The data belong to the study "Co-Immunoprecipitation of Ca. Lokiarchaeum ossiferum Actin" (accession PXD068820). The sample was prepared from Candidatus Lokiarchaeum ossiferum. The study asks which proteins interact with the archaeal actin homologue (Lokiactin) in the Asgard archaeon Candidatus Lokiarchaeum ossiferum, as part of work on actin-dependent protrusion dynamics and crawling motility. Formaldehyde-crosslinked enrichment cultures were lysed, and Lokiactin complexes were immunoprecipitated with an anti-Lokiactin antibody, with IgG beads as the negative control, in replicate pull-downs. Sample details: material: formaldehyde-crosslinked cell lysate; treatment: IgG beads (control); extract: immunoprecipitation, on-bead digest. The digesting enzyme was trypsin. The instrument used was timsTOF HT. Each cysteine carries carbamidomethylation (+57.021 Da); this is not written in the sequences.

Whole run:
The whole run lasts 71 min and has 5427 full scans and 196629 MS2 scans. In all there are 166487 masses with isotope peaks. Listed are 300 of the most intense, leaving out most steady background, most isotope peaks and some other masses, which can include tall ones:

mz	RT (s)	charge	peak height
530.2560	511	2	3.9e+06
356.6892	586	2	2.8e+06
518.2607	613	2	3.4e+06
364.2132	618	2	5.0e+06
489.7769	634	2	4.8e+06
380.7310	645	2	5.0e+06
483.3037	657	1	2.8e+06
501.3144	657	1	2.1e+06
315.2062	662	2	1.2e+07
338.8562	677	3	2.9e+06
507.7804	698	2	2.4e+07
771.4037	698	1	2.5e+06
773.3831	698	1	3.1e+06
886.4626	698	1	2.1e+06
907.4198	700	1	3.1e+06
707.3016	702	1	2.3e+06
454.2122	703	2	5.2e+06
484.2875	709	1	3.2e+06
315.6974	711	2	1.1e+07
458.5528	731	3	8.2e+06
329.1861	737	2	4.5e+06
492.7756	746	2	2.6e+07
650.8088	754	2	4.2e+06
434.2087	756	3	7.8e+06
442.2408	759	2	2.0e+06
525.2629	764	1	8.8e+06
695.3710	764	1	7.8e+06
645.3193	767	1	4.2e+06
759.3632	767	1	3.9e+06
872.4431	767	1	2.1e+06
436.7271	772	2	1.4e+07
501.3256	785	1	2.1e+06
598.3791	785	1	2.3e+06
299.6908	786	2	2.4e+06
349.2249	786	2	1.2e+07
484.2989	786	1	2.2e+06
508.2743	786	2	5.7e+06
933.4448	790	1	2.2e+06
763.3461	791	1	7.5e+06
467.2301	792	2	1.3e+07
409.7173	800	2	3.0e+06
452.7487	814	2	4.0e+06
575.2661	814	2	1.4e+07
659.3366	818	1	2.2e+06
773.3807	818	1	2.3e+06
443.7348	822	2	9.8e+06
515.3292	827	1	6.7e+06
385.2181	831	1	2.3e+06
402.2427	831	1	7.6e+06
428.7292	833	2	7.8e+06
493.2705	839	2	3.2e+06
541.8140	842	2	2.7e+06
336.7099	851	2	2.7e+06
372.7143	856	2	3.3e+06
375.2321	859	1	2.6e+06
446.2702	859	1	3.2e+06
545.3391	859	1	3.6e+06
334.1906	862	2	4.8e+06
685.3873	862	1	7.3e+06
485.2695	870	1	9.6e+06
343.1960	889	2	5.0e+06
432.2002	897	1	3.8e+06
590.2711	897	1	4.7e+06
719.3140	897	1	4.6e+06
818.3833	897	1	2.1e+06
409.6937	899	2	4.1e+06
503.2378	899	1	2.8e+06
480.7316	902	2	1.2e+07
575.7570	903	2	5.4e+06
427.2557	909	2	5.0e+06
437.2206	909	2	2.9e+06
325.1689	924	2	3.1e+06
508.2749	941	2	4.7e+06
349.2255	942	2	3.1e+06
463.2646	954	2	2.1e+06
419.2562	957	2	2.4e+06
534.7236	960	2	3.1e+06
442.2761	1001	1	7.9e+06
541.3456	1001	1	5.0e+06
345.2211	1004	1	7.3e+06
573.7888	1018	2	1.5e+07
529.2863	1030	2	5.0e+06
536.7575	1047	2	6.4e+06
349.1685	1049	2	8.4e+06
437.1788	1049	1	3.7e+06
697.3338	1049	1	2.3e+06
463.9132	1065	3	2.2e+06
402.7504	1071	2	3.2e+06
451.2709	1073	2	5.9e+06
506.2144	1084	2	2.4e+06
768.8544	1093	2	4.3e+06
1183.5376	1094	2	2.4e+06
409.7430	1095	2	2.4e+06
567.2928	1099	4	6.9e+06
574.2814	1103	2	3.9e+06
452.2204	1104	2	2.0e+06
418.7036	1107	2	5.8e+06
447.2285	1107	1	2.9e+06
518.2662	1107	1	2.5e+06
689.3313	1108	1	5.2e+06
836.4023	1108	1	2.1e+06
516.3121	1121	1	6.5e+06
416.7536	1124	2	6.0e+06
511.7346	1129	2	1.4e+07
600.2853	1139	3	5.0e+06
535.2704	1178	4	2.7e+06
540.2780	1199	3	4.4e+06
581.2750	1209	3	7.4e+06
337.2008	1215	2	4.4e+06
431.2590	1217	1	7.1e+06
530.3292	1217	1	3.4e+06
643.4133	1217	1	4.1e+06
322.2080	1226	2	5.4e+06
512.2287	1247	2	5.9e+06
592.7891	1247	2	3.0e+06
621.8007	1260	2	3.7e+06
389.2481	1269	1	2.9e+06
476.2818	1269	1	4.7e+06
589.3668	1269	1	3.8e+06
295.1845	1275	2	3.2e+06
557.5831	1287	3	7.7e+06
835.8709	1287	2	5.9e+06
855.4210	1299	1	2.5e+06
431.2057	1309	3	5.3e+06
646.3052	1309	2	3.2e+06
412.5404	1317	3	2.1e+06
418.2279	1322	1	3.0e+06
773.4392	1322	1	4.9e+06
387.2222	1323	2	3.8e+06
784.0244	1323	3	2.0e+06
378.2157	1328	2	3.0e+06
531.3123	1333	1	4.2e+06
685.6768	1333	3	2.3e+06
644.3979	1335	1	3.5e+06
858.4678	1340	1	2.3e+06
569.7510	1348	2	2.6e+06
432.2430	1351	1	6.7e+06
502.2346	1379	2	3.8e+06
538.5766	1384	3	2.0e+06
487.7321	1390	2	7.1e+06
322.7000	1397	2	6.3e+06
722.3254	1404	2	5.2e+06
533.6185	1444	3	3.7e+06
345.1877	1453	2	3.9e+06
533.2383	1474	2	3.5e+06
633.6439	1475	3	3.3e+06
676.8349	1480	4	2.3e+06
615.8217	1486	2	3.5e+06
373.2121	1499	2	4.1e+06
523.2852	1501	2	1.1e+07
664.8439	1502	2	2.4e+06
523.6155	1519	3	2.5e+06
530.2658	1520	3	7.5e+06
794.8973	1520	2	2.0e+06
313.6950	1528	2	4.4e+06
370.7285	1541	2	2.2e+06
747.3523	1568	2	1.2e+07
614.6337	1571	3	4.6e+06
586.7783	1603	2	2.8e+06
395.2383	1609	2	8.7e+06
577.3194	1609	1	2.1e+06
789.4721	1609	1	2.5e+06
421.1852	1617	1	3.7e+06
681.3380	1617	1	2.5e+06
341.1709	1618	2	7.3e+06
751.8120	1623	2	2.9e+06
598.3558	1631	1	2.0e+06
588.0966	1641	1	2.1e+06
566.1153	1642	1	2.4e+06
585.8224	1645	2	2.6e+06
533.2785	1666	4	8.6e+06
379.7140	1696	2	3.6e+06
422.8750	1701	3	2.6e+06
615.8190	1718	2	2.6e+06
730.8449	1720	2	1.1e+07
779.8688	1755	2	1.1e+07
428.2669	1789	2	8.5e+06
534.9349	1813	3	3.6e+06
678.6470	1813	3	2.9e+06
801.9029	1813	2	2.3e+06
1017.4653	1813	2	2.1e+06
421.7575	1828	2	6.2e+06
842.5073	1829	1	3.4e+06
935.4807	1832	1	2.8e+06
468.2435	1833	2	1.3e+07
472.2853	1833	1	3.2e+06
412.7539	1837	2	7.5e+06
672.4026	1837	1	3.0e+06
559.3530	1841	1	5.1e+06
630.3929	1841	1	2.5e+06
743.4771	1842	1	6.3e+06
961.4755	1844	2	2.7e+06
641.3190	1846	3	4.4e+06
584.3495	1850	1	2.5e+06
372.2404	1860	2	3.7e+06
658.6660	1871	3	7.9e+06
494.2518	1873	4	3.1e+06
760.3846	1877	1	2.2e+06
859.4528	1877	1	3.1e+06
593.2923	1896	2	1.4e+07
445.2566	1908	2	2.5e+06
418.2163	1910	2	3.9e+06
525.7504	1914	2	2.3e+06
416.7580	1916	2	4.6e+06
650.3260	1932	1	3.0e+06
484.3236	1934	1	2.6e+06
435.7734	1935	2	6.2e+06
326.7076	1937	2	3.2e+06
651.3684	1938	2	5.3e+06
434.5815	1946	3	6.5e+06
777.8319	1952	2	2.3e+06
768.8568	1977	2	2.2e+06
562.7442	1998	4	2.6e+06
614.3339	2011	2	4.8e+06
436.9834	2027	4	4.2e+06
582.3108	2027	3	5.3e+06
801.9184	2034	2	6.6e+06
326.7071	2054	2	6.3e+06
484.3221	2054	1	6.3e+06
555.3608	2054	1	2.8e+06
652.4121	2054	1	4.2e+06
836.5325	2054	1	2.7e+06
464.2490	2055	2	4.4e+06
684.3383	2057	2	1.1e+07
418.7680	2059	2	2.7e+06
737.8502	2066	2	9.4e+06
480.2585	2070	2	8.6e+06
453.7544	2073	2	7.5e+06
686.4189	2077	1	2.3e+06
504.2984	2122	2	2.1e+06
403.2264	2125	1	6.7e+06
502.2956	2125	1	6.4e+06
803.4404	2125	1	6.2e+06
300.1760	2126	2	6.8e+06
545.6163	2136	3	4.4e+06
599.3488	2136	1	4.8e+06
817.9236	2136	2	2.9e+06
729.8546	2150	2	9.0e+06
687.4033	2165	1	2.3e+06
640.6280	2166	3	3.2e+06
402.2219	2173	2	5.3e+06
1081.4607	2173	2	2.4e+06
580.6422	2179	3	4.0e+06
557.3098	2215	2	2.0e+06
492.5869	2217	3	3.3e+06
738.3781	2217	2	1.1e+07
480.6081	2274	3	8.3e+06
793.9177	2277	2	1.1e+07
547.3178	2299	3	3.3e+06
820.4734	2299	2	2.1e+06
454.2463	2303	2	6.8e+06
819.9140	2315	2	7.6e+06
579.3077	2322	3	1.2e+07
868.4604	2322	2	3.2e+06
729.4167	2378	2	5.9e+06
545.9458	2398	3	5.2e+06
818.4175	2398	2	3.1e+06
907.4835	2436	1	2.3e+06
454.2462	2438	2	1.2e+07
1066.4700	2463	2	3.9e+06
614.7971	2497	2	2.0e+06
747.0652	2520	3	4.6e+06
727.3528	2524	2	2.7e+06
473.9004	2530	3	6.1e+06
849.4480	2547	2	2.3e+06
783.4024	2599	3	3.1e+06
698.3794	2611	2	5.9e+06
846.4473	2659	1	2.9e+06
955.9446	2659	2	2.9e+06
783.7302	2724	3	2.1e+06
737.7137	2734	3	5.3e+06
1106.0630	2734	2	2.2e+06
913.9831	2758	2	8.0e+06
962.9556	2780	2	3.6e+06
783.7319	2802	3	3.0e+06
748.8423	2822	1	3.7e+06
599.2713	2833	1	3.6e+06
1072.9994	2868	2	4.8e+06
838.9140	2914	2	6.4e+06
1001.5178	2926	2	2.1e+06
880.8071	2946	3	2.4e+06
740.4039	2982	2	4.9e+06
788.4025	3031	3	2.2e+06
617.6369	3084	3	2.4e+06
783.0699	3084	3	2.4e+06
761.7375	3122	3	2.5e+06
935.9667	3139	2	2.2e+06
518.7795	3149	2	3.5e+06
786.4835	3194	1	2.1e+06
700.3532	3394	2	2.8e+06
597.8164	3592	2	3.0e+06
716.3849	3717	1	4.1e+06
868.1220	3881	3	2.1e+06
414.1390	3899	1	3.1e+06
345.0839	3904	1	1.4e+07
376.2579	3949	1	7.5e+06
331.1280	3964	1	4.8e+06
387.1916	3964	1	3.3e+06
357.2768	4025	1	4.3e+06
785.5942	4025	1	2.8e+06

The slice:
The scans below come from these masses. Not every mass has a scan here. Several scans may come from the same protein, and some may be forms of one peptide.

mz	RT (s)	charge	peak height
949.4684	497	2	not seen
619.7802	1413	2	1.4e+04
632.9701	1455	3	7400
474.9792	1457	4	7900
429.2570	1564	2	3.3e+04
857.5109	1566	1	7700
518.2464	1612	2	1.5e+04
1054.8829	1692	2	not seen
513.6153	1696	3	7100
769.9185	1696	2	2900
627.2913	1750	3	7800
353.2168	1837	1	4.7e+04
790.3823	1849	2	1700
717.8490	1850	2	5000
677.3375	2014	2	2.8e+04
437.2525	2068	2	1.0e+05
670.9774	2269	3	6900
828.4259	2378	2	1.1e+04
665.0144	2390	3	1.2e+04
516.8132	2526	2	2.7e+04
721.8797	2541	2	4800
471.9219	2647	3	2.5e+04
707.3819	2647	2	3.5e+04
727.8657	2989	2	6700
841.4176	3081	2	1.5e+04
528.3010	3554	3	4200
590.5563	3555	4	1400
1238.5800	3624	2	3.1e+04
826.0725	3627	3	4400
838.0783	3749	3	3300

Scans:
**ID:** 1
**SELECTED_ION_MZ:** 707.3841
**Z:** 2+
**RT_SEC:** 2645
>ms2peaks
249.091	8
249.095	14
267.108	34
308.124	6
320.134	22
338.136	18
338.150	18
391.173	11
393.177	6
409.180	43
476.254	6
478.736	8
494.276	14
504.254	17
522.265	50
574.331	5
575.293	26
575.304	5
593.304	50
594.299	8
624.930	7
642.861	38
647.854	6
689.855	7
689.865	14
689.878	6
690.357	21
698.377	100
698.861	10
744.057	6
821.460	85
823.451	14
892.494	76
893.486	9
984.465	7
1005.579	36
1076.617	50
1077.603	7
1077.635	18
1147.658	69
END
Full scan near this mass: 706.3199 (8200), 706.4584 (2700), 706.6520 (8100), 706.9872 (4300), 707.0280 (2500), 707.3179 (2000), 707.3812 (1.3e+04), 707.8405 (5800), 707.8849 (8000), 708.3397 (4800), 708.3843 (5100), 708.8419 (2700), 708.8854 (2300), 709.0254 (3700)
Putative IDs:
1. EHAALAPMYLGIK 99%
What each peak is:
249.095 → b2-H2O+
267.108 → b2+
320.134 → b3-H2O+
338.150 → b3+
391.173 → b4-H2O+
409.180 → b4+
494.276 → a5+
504.254 → b5-H2O+
522.265 → b5+
574.331 → y11++
575.293 → b6-H2O+
593.304 → b6+
642.861 → y12++
690.357 → b7+
698.377 → precursor-H2O++
698.861 → precursor-NH3++
821.460 → y7+
892.494 → y8+
984.465 → b9+
1005.579 → y9+
1076.617 → y10+
1147.658 → y11+

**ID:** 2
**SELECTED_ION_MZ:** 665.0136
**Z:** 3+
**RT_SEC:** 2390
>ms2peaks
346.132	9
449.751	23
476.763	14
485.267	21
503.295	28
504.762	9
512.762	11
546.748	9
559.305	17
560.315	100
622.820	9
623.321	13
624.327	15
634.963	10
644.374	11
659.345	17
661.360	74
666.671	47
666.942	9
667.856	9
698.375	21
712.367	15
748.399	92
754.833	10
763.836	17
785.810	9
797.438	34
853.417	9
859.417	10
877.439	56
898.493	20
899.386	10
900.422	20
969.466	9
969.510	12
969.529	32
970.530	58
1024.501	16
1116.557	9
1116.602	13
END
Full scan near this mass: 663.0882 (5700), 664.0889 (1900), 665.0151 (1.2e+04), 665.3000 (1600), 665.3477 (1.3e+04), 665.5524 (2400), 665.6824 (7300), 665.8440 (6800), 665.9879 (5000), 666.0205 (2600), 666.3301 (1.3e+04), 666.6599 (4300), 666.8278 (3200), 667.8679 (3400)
Putative IDs:
1. KIEPTEVTAFESTGTNIR 99%
What each peak is:
449.751 → b8++
485.267 → b9++
503.295 → y4+
512.762 → y9++
560.315 → y5+
623.321 → b11++
659.345 → precursor-NH3+++
661.360 → y6+
698.375 → b6+
748.399 → y7+
797.438 → b7+
853.417 → b16++
859.417 → y8-H2O+
877.439 → y8+
898.493 → b8+
969.529 → b9+
1024.501 → y9+
1116.602 → b10+

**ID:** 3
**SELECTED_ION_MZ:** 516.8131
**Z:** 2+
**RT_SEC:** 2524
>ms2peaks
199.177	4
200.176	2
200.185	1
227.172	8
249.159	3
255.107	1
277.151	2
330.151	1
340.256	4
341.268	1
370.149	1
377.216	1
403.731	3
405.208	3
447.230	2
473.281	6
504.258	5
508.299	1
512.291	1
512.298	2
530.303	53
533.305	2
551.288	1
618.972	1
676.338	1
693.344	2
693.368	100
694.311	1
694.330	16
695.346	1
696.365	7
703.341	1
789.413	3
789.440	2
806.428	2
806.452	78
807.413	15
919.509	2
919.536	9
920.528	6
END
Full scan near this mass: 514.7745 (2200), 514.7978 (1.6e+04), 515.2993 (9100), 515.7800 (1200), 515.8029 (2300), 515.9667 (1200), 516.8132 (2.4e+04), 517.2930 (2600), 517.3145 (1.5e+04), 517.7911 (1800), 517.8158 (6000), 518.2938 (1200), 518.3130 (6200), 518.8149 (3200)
Putative IDs:
1. LLIYGALNR 75%
What each peak is:
199.177 → a2+
227.172 → b2+
340.256 → b3+
403.731 → y7++
473.281 → y4+
508.299 → precursor-NH3++
530.303 → y5+
676.338 → y6-NH3+
693.368 → y6+
789.413 → y7-NH3+
806.452 → y7+
919.536 → y8+

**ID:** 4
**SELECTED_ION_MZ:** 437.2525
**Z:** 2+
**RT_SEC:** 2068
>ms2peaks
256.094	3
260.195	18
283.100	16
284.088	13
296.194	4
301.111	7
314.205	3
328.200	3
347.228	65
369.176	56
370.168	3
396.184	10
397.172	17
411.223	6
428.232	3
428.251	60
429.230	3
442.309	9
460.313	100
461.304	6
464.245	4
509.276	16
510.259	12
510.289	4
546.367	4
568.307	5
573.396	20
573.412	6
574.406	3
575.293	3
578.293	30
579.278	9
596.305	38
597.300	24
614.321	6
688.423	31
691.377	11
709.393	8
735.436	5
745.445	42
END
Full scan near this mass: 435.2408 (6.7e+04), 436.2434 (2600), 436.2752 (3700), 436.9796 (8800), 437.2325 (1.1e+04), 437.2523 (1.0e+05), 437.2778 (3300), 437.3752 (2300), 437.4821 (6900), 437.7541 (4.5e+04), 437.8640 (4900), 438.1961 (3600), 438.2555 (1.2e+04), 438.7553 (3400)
Putative IDs:
1. QGDILSIK 99%
What each peak is:
260.195 → y2+
283.100 → b3-H2O+
284.088 → b3-NH3+
296.194 → int(ILS-H2O)
301.111 → b3+
314.205 → int(ILS)
347.228 → y3+
396.184 → b4-H2O+
397.172 → b4-NH3+
428.251 → precursor-H2O++
460.313 → y4+
509.276 → b5-H2O+
510.259 → b5-NH3+
573.396 → y5+
596.305 → b6-H2O+
614.321 → b6+
688.423 → y6+
709.393 → b7-H2O+
745.445 → y7+

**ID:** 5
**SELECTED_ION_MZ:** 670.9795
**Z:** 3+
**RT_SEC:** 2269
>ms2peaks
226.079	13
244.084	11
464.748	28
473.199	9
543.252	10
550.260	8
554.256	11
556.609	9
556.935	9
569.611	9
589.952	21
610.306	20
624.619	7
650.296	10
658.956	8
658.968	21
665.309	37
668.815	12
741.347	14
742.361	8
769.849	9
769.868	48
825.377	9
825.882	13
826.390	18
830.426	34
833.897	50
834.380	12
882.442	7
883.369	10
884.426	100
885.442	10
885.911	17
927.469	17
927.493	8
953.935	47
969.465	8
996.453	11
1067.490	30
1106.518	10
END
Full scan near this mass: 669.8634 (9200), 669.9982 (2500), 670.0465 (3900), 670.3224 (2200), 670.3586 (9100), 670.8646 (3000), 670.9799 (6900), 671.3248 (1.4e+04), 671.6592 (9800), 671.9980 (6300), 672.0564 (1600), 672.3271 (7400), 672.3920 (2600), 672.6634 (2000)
Putative IDs:
1. NETQGFDIHSTYNLSER 99%
What each peak is:
226.079 → b2-H2O+
473.199 → b4+
589.952 → y15+++
610.306 → y10++
665.309 → precursor-NH3+++
741.347 → y12++
769.868 → y13++
825.377 → y14-NH3++
825.882 → y14-NH3++ iso1
826.390 → y14-NH3++ iso2
833.897 → y14++
882.442 → y7+
884.426 → y15++
969.465 → y8+
1106.518 → y9+

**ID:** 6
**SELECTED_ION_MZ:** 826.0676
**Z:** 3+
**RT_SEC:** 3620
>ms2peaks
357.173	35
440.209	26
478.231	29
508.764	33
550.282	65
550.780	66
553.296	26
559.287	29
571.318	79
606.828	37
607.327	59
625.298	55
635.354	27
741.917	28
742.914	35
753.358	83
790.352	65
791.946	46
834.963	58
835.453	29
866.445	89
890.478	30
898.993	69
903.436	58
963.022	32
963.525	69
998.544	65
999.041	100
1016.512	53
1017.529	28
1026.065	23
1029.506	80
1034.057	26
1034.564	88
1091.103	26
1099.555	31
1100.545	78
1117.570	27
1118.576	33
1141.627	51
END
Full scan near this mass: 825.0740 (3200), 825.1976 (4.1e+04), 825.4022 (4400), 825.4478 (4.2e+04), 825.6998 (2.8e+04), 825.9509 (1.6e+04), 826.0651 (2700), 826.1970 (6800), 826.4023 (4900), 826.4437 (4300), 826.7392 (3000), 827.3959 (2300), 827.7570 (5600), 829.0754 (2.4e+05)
Putative IDs:
1. IDQTLTQDATGTMAYLQFEAMK 90%
What each peak is:
357.173 → b3+
440.209 → b4-H2O+
478.231 → y4+
550.780 → y9++
553.296 → b5-H2O+
571.318 → b5+
625.298 → y5+
753.358 → y6+
866.445 → y7+
1029.506 → y8+
1100.545 → y9+

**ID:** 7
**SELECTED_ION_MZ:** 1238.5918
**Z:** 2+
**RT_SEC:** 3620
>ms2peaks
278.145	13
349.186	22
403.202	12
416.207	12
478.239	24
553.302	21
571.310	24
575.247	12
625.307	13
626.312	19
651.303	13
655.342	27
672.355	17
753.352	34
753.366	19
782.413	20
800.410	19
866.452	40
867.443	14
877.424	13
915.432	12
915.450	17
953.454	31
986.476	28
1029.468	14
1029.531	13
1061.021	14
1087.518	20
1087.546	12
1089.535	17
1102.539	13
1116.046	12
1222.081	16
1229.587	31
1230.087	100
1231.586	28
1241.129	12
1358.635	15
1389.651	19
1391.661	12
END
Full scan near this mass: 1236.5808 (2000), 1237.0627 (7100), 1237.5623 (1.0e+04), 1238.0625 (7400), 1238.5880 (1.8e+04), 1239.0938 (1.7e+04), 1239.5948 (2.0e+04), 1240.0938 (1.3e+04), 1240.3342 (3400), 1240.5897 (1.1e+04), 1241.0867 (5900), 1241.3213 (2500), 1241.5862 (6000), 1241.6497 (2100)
Same neutral mass as scan 6, at another charge and at about the same time. The peaks in common include that scan's b5+, y4+, y5+, y6+ and y7+.
Putative IDs:
1. IDQTLTQDATGTMAYLQFEAMK 99%
What each peak is:
349.186 → y3+
478.239 → y4+
553.302 → b5-H2O+
571.310 → b5+
625.307 → y5+
655.342 → b6-NH3+
672.355 → b6+
753.366 → y6+
782.413 → b7-H2O+
800.410 → b7+
866.452 → y7+
915.450 → b8+
953.454 → y17++
986.476 → b9+
1087.518 → b10+
1229.587 → precursor-H2O++
1230.087 → precursor-NH3++
1231.586 → y10+
1358.635 → b13-H2O+
1389.651 → y12+

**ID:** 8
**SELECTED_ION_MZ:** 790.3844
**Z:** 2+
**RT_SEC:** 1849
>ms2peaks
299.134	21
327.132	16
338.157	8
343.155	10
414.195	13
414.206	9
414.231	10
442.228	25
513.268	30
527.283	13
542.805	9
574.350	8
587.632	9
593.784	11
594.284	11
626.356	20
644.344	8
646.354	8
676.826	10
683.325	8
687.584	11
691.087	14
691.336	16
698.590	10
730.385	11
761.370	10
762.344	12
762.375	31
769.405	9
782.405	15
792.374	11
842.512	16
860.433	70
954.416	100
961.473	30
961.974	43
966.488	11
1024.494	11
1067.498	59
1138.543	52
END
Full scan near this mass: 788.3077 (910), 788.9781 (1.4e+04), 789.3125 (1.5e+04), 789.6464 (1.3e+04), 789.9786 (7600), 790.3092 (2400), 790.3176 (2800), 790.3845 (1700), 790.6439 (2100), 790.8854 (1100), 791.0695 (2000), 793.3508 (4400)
Putative IDs:
1. VDQVAIGSCTN[Deamidated]SSLK 70%
What each peak is:
343.155 → b3+
414.195 → int(DQVA)
414.231 → a4+
442.228 → b4+
513.268 → b5+
626.356 → b6+
683.325 → y13++
954.416 → y9+
1067.498 → y10+
1138.543 → y11+

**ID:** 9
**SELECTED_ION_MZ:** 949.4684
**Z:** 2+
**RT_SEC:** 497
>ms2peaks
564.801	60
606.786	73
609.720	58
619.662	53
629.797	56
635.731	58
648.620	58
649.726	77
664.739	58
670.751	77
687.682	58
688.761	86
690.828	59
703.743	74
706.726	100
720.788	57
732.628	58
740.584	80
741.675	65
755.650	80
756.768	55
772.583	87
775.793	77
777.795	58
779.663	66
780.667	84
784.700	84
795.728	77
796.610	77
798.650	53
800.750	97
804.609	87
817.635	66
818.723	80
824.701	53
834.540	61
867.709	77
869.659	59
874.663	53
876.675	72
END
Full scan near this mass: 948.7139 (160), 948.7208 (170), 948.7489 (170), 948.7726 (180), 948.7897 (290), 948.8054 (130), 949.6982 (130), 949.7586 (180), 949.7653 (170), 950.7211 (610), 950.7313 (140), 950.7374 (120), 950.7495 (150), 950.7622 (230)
Putative IDs: unidentified

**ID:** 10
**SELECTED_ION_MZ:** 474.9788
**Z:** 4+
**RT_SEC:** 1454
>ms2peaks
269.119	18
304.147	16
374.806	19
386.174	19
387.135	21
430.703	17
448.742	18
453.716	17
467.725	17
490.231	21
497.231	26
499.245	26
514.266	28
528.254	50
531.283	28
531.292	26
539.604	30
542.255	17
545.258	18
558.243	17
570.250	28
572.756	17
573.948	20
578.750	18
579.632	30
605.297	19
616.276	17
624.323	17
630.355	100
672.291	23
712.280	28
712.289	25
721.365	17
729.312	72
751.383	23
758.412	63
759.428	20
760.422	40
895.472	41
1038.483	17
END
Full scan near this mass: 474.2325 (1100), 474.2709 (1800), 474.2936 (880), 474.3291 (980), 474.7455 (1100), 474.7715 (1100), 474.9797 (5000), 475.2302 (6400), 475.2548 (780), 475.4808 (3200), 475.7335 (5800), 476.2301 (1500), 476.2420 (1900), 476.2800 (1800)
Putative IDs:
1. CSRPGNGICHQVNLER 99%
What each peak is:
514.266 → y4-NH3+
528.254 → y8++
531.292 → y4+
558.243 → b5+
570.250 → b10++
579.632 → y15+++
630.355 → y5+
672.291 → b6+
712.280 → b7-NH3+
729.312 → b7+
758.412 → y6+
895.472 → y7+
1038.483 → y8-NH3+

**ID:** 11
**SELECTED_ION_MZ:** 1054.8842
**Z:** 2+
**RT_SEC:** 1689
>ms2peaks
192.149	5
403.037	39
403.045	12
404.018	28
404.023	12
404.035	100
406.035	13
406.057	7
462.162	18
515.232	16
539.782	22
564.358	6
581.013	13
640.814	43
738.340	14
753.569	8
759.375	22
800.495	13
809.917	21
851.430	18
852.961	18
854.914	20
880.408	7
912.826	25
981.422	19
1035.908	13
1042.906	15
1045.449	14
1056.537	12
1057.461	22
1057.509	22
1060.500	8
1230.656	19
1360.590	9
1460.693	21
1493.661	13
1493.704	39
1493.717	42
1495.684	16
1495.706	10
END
Putative IDs: unknown

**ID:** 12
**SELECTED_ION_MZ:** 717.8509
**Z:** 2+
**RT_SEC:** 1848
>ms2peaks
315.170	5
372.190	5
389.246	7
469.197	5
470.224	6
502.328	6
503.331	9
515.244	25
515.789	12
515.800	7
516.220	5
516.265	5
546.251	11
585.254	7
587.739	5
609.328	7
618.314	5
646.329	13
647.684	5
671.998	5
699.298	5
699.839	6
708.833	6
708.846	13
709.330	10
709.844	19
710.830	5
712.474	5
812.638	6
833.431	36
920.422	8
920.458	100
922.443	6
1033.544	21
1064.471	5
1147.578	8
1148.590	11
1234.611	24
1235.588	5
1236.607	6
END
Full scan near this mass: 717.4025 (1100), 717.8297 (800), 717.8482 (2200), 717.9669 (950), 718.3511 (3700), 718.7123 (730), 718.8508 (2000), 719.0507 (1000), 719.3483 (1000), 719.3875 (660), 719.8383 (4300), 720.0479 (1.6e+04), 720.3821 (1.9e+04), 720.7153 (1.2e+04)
Putative IDs:
1. AESNLSDSEIIEK 99%
What each peak is:
389.246 → y3+
502.328 → y4+
515.244 → b5+
585.254 → b6-NH3+
699.298 → b7-H2O+
708.846 → precursor-H2O++
709.330 → precursor-NH3++
833.431 → y7+
920.458 → y8+
1033.544 → y9+
1147.578 → y10+
1148.590 → y10+ iso1
1234.611 → y11+

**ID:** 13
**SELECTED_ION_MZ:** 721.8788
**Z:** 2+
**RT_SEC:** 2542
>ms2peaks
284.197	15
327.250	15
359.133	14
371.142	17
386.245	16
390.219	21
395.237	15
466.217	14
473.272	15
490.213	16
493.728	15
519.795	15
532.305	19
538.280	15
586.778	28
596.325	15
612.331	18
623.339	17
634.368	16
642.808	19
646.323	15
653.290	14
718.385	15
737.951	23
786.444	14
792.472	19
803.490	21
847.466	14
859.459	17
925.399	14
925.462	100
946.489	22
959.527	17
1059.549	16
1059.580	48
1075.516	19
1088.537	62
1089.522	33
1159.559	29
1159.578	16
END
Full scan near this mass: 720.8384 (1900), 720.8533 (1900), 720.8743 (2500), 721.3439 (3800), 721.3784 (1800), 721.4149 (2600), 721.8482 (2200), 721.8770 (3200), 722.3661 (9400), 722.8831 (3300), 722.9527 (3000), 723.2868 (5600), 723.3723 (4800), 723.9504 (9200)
Putative IDs:
1. LGIAYYETSALNK 90%
What each peak is:
284.197 → b3+
532.305 → y5+
925.462 → y8+
1088.537 → y9+
1159.559 → y10+

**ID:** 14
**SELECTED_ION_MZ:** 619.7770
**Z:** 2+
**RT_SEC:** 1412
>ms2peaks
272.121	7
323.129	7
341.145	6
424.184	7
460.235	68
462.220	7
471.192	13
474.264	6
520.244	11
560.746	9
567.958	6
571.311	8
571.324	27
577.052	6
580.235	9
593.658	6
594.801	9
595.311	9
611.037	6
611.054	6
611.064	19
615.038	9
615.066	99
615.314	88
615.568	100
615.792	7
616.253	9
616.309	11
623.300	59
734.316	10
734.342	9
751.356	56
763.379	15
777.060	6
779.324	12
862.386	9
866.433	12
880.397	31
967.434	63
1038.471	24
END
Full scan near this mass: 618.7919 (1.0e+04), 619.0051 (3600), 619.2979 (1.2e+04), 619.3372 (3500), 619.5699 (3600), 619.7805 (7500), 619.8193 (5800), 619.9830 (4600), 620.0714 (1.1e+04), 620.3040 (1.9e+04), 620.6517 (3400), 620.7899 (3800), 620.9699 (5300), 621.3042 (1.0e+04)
Putative IDs:
1. EAASEQYPGMR 99%
What each peak is:
272.121 → b3+
341.145 → b4-H2O+
460.235 → y4+
616.253 → b6+
623.300 → y5+
751.356 → y6+
779.324 → b7+
862.386 → y7-H2O+
880.397 → y7+
967.434 → y8+
1038.471 → y9+

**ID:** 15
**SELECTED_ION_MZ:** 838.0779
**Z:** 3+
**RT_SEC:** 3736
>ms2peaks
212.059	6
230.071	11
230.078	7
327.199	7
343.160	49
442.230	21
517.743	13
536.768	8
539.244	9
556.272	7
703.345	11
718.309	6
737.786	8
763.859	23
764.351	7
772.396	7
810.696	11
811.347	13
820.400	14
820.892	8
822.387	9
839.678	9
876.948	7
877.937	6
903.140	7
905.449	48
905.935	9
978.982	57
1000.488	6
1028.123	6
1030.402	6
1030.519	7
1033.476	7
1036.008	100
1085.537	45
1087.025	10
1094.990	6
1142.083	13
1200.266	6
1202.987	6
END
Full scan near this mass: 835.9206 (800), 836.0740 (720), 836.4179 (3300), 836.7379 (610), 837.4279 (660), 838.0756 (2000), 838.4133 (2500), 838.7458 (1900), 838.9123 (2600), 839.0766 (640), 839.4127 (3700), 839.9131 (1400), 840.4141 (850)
Putative IDs:
1. DNLVNFGILPLEFKNEEDYDK 90%
What each peak is:
230.078 → b2+
343.160 → b3+
442.230 → b4+
539.244 → b5-NH3+
556.272 → b5+
703.345 → b6+
763.859 → y12++
820.400 → y13++
876.948 → y14++
905.449 → y15++
978.982 → y16++
1036.008 → y17++
1085.537 → y18++
1142.083 → y19++

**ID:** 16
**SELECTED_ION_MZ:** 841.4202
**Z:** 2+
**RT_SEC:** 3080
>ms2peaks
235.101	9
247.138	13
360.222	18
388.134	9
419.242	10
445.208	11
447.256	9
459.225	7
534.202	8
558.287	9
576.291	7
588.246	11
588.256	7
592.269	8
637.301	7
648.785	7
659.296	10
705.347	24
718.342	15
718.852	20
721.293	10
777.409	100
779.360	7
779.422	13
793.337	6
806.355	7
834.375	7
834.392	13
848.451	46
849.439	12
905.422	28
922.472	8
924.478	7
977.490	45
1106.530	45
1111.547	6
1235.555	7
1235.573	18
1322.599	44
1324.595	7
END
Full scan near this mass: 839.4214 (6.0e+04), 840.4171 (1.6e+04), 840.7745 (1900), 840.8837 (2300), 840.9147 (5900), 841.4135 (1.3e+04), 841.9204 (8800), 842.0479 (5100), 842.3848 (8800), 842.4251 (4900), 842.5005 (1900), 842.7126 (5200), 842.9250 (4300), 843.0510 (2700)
Putative IDs:
1. VFISEEEAPNFIMR 99%
What each peak is:
360.222 → b3+
388.134 → int(EEE)
419.242 → y3+
447.256 → b4+
558.287 → b5-H2O+
576.291 → b5+
705.347 → b6+
718.342 → y12++
777.409 → y6+
834.392 → b7+
848.451 → y7+
905.422 → b8+
977.490 → y8+
1106.530 → y9+
1235.573 → y10+
1322.599 → y11+

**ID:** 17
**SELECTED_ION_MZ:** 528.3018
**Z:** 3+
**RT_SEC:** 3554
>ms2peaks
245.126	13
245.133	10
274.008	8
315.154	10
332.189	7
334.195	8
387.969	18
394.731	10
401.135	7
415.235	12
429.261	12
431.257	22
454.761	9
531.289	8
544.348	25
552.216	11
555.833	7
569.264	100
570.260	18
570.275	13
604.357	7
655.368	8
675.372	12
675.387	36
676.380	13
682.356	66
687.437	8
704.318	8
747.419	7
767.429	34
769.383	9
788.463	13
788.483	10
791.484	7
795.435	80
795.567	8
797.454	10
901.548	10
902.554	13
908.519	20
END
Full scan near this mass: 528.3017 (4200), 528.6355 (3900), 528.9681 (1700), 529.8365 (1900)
Putative IDs:
1. RAEPDILLMLVANK 99%
What each peak is:
332.189 → y3+
394.731 → y7++
415.235 → int(MLVA)
431.257 → y4+
454.761 → b8++
544.348 → y5+
569.264 → b5+
675.387 → y6+
682.356 → b6+
788.463 → y7+
795.435 → b7+
901.548 → y8+
908.519 → b8+

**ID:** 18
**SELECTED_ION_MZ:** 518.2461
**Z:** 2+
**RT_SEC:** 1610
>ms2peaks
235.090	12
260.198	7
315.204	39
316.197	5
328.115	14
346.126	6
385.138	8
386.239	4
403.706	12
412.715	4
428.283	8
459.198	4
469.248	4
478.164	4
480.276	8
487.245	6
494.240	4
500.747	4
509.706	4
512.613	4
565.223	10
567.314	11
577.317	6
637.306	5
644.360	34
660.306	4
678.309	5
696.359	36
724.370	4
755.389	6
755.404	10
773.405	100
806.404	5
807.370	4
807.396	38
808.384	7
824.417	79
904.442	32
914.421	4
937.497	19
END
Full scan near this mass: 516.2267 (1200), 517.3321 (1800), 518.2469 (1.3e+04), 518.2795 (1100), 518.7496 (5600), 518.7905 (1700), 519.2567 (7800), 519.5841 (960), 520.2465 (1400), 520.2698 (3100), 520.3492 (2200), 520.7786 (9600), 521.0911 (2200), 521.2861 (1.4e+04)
Putative IDs:
1. MMESEIPAK 99%
What each peak is:
235.090 → a2+
315.204 → y3+
328.115 → int(ESE-H2O)
346.126 → int(ESE)
428.283 → y4+
644.360 → y6+
755.389 → y7-H2O+
773.405 → y7+
904.442 → y8+

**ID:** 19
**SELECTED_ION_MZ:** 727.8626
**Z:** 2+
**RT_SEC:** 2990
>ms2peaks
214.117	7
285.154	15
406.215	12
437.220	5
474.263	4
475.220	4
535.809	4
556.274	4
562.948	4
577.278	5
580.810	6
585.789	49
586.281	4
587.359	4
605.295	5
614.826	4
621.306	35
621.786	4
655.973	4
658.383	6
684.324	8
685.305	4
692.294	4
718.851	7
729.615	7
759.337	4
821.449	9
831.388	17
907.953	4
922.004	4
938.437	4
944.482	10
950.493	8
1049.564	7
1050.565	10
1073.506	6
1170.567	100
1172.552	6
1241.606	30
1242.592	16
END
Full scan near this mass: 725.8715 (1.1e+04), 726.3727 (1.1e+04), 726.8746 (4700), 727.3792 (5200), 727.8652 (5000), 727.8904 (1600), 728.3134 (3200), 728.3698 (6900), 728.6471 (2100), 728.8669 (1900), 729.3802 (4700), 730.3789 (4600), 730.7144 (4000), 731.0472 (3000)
Putative IDs:
1. NVAPELFSSFESK 99%
What each peak is:
214.117 → b2+
285.154 → b3+
577.278 → y10-NH3++
585.789 → y10++
621.306 → y11++
684.324 → y6+
718.851 → precursor-H2O++
831.388 → y7+
944.482 → y8+
1073.506 → y9+
1170.567 → y10+
1241.606 → y11+

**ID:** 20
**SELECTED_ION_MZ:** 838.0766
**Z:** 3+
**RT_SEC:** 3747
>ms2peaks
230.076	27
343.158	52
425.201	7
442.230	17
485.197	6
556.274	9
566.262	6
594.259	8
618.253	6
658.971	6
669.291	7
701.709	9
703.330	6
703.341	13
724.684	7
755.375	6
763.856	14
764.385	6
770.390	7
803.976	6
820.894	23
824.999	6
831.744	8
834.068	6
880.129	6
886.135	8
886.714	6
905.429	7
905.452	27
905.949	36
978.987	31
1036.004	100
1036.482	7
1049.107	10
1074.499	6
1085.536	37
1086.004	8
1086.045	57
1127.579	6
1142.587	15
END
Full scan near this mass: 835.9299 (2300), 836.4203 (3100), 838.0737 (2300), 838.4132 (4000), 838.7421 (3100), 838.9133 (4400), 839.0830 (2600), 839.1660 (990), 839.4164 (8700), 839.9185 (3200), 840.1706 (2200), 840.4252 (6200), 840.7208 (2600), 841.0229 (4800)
Same precursor as scan 15 and at about the same time. The peaks in common include that scan's b4+, b5+, b6+, y12++, y15++, y16++, y17++ and y18++.
Putative IDs:
1. DNLVNFGILPLEFKNEEDYDK 90%
What each peak is:
230.076 → b2+
343.158 → b3+
425.201 → y3+
442.230 → b4+
556.274 → b5+
594.259 → y9++
703.341 → b6+
763.856 → y12++
905.452 → y15++
905.949 → y15++ iso1
978.987 → y16++
1036.004 → y17++
1085.536 → y18++
1086.045 → y18++ iso1

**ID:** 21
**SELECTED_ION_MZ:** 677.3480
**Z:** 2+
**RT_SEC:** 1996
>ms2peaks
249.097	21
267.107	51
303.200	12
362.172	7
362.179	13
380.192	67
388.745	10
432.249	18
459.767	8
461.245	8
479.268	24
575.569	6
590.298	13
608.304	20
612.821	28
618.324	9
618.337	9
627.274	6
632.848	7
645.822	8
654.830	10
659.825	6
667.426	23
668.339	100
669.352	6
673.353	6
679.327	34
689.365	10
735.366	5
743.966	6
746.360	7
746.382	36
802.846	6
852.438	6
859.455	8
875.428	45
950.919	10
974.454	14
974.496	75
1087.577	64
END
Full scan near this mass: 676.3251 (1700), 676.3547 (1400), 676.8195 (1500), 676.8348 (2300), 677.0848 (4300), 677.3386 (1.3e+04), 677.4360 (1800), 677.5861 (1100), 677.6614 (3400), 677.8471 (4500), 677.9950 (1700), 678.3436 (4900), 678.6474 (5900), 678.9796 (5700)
Putative IDs:
1. EHIVEGAWEVGK 99%
What each peak is:
249.097 → b2-H2O+
267.107 → b2+
303.200 → y3+
362.179 → b3-H2O+
380.192 → b3+
432.249 → y4+
461.245 → b4-H2O+
479.268 → b4+
590.298 → b5-H2O+
608.304 → b5+
612.821 → y11++
618.324 → y5+
668.339 → precursor-H2O++
689.365 → y6+
746.382 → y7+
875.428 → y8+
974.496 → y9+
1087.577 → y10+

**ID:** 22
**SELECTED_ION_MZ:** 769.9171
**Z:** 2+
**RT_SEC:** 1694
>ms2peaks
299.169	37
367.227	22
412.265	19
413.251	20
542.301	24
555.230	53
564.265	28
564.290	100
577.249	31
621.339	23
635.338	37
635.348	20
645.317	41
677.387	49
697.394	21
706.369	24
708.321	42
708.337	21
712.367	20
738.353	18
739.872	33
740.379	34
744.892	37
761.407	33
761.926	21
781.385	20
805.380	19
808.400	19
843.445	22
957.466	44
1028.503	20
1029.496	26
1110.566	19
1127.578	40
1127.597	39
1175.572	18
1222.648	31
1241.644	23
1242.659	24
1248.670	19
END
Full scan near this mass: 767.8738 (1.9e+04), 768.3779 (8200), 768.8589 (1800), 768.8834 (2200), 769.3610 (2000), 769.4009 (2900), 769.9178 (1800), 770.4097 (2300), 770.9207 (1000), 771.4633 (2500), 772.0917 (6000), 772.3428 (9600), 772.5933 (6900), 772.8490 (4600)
Putative IDs:
1. ANLIVANHAGSSISGK 99%
What each peak is:
299.169 → b3+
564.290 → y12++
635.338 → y7+
677.387 → y14++
706.369 → y8+
761.407 → precursor-NH3++
843.445 → y9+
957.466 → y10+
1028.503 → y11+
1110.566 → y12-NH3+
1127.578 → y12+
1222.648 → y13-H2O+
1248.670 → b13+

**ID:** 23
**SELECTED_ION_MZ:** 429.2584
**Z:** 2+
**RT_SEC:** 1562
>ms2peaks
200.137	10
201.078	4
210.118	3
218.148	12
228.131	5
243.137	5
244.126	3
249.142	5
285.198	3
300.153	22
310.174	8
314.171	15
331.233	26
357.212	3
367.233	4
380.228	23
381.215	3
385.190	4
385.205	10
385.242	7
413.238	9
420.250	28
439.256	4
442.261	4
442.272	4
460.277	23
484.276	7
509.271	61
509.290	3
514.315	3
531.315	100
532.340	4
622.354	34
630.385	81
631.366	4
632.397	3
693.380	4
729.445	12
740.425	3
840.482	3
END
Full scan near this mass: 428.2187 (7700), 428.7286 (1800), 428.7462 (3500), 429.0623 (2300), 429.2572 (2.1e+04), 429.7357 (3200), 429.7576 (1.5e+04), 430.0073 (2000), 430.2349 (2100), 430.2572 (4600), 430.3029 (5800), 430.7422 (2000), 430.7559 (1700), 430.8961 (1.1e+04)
Putative IDs:
1. QVVAELAK 99%
What each peak is:
200.137 → a2+
218.148 → y2+
228.131 → b2+
300.153 → int(VAE)
310.174 → b3-NH3+
314.171 → int(AEL)
331.233 → y3+
380.228 → b4-H2O+
381.215 → b4-NH3+
385.205 → int(AELA)
413.238 → int(VAEL)
420.250 → precursor-H2O++
442.261 → y4-H2O+
460.277 → y4+
509.271 → b5-H2O+
531.315 → y5+
622.354 → b6-H2O+
630.385 → y6+
693.380 → b7-H2O+
729.445 → y7+

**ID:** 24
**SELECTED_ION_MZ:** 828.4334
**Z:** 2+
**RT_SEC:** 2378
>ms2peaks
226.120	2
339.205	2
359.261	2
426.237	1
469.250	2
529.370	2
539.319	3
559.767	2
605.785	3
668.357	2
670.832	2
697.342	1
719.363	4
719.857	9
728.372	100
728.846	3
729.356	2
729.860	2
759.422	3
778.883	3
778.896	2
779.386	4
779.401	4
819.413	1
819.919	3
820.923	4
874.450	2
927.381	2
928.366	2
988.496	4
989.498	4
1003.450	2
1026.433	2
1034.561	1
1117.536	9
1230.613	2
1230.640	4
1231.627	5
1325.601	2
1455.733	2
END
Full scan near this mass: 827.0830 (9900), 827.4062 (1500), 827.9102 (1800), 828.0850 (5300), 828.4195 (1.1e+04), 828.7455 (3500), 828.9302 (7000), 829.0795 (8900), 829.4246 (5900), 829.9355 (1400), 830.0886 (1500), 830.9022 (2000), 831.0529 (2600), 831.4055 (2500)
Putative IDs:
1. VTPQLENDDDVALVK 99%
What each peak is:
226.120 → int(PQ)
339.205 → int(PQL)
359.261 → y3+
426.237 → b4+
529.370 → y5+
539.319 → b5+
668.357 → b6+
670.832 → y12-H2O++
719.363 → y13-H2O++
719.857 → y13-NH3++
728.372 → y13++
759.422 → y7+
778.896 → y14++
819.413 → precursor-H2O++
819.919 → precursor-NH3++
874.450 → y8+
988.496 → y9+
989.498 → y9+ iso1
1117.536 → y10+
1230.613 → y11+
1455.733 → y13+

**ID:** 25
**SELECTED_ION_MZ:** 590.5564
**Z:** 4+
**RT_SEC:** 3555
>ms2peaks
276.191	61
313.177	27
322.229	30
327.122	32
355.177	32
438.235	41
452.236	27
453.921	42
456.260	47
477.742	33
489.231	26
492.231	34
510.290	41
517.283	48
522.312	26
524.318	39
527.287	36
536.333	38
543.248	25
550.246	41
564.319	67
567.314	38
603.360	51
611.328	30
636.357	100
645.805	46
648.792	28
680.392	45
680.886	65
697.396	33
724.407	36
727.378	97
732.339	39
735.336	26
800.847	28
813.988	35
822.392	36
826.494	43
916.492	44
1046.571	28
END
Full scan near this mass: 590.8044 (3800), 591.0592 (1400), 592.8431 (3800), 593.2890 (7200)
Putative IDs:
1. LAHEIYGDTPVWDILNPLHR 90%
What each peak is:
453.921 → y11+++
522.312 → y4+
564.319 → b5+
636.357 → y5+
680.392 → y11++
724.407 → int(PVWDIL)
727.378 → b6+

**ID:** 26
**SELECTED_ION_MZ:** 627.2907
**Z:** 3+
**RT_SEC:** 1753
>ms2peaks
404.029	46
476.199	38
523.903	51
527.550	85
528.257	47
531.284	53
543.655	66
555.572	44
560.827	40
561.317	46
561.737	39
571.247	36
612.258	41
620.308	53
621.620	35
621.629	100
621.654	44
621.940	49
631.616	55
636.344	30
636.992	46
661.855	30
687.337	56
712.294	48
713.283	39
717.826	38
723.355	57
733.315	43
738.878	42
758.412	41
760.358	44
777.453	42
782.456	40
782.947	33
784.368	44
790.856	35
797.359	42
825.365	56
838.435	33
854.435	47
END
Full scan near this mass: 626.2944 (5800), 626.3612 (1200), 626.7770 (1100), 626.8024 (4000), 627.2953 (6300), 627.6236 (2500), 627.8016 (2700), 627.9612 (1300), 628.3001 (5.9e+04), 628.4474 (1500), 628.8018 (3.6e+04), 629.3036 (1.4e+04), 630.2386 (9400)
Putative IDs: no peptide assigned

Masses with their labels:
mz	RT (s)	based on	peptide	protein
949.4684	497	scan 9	unknown	-
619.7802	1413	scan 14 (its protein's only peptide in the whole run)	EAASEQYPGMR	Protein translocase subunit SecY (A0ABY6HTP8) (rests on one peptide)
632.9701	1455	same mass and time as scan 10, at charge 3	CSRPGNGICHQVNLER	3-isopropylmalate dehydratase large subunit (A0ABY6HMI2)
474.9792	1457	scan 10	CSRPGNGICHQVNLER	3-isopropylmalate dehydratase large subunit (A0ABY6HMI2)
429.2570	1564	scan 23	QVVAELAK	3-isopropylmalate dehydratase large subunit (A0ABY6HMI2)
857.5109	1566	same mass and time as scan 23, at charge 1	QVVAELAK	3-isopropylmalate dehydratase large subunit (A0ABY6HMI2)
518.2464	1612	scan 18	MMESEIPAK	Metallo-beta-lactamase domain-containing protein (A0ABY6HTY6)
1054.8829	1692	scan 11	unknown	-
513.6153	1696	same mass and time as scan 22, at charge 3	ANLIVANHAGSSISGK	coaBC
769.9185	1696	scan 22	ANLIVANHAGSSISGK	coaBC
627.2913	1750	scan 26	unknown	-
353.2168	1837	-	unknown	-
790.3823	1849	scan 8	VDQVAIGSCTN[Deamidated]SSLK (uncertain)	3-isopropylmalate dehydratase large subunit (A0ABY6HMI2), if the peptide is right
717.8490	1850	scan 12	AESNLSDSEIIEK	coaBC
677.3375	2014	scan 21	EHIVEGAWEVGK	3-isopropylmalate dehydratase large subunit (A0ABY6HMI2)
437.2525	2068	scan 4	QGDILSIK	3-isopropylmalate dehydratase large subunit (A0ABY6HMI2)
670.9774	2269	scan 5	NETQGFDIHSTYNLSER	3-isopropylmalate dehydratase large subunit (A0ABY6HMI2)
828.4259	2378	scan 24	VTPQLENDDDVALVK	Thiol:disulfide interchange protein DsbD (A0ABY6HNR5)
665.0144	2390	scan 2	KIEPTEVTAFESTGTNIR	Cupin type-2 domain-containing protein (A0ABY6HZ91)
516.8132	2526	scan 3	LLIYGALNR (uncertain)	-
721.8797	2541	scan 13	LGIAYYETSALNK	Roadblock/LAMTOR2 domain-containing protein (A0ABY6HTH6)
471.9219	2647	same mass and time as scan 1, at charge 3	EHAALAPMYLGIK	3-isopropylmalate dehydratase large subunit (A0ABY6HMI2)
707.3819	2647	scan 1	EHAALAPMYLGIK	3-isopropylmalate dehydratase large subunit (A0ABY6HMI2)
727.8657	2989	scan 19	NVAPELFSSFESK	GTP-binding protein (A0ABY6HXF9)
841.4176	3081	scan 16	VFISEEEAPNFIMR	Cupin type-2 domain-containing protein (A0ABY6HZ91)
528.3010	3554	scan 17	RAEPDILLMLVANK	Roadblock/LAMTOR2 domain-containing protein (A0ABY6HTH6)
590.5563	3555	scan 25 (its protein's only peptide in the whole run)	LAHEIYGDTPVWDILNPLHR	Arsenical pump-driving ATPase (A0ABY6HN84) (rests on one peptide)
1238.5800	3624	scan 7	IDQTLTQDATGTMAYLQFEAMK	3-isopropylmalate dehydratase large subunit (A0ABY6HMI2)
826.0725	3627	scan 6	IDQTLTQDATGTMAYLQFEAMK	3-isopropylmalate dehydratase large subunit (A0ABY6HMI2)
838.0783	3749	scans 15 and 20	DNLVNFGILPLEFKNEEDYDK	3-isopropylmalate dehydratase large subunit (A0ABY6HMI2)

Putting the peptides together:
- Scans 1, 4, 5, 6, 7, 10, 15, 20, 21 and 23: 8 peptides of 3-isopropylmalate dehydratase large subunit (NEF87_000074, A0ABY6HMI2). These scans cover residues 43-54, 60-81, 123-138, 362-369, 573-585, 598-618, 621-628 and 644-660 of its 675 residues. Scan 8 may belong here too.
- Scans 2 and 16: 2 peptides of Cupin type-2 domain-containing protein (NEF87_004169, A0ABY6HZ91). These scans cover residues 9-40 of its 115 residues.
- Scans 12 and 22: 2 peptides of Coenzyme A biosynthesis bifunctional protein CoaBC (coaBC, A0ABY6HPT9). These scans cover residues 345-357 and 367-382 of its 423 residues.
- Scans 13 and 17: 2 peptides of Roadblock/LAMTOR2 domain-containing protein (NEF87_002141, A0ABY6HTH6). These scans cover residues 261-274 and 295-307 of its 332 residues.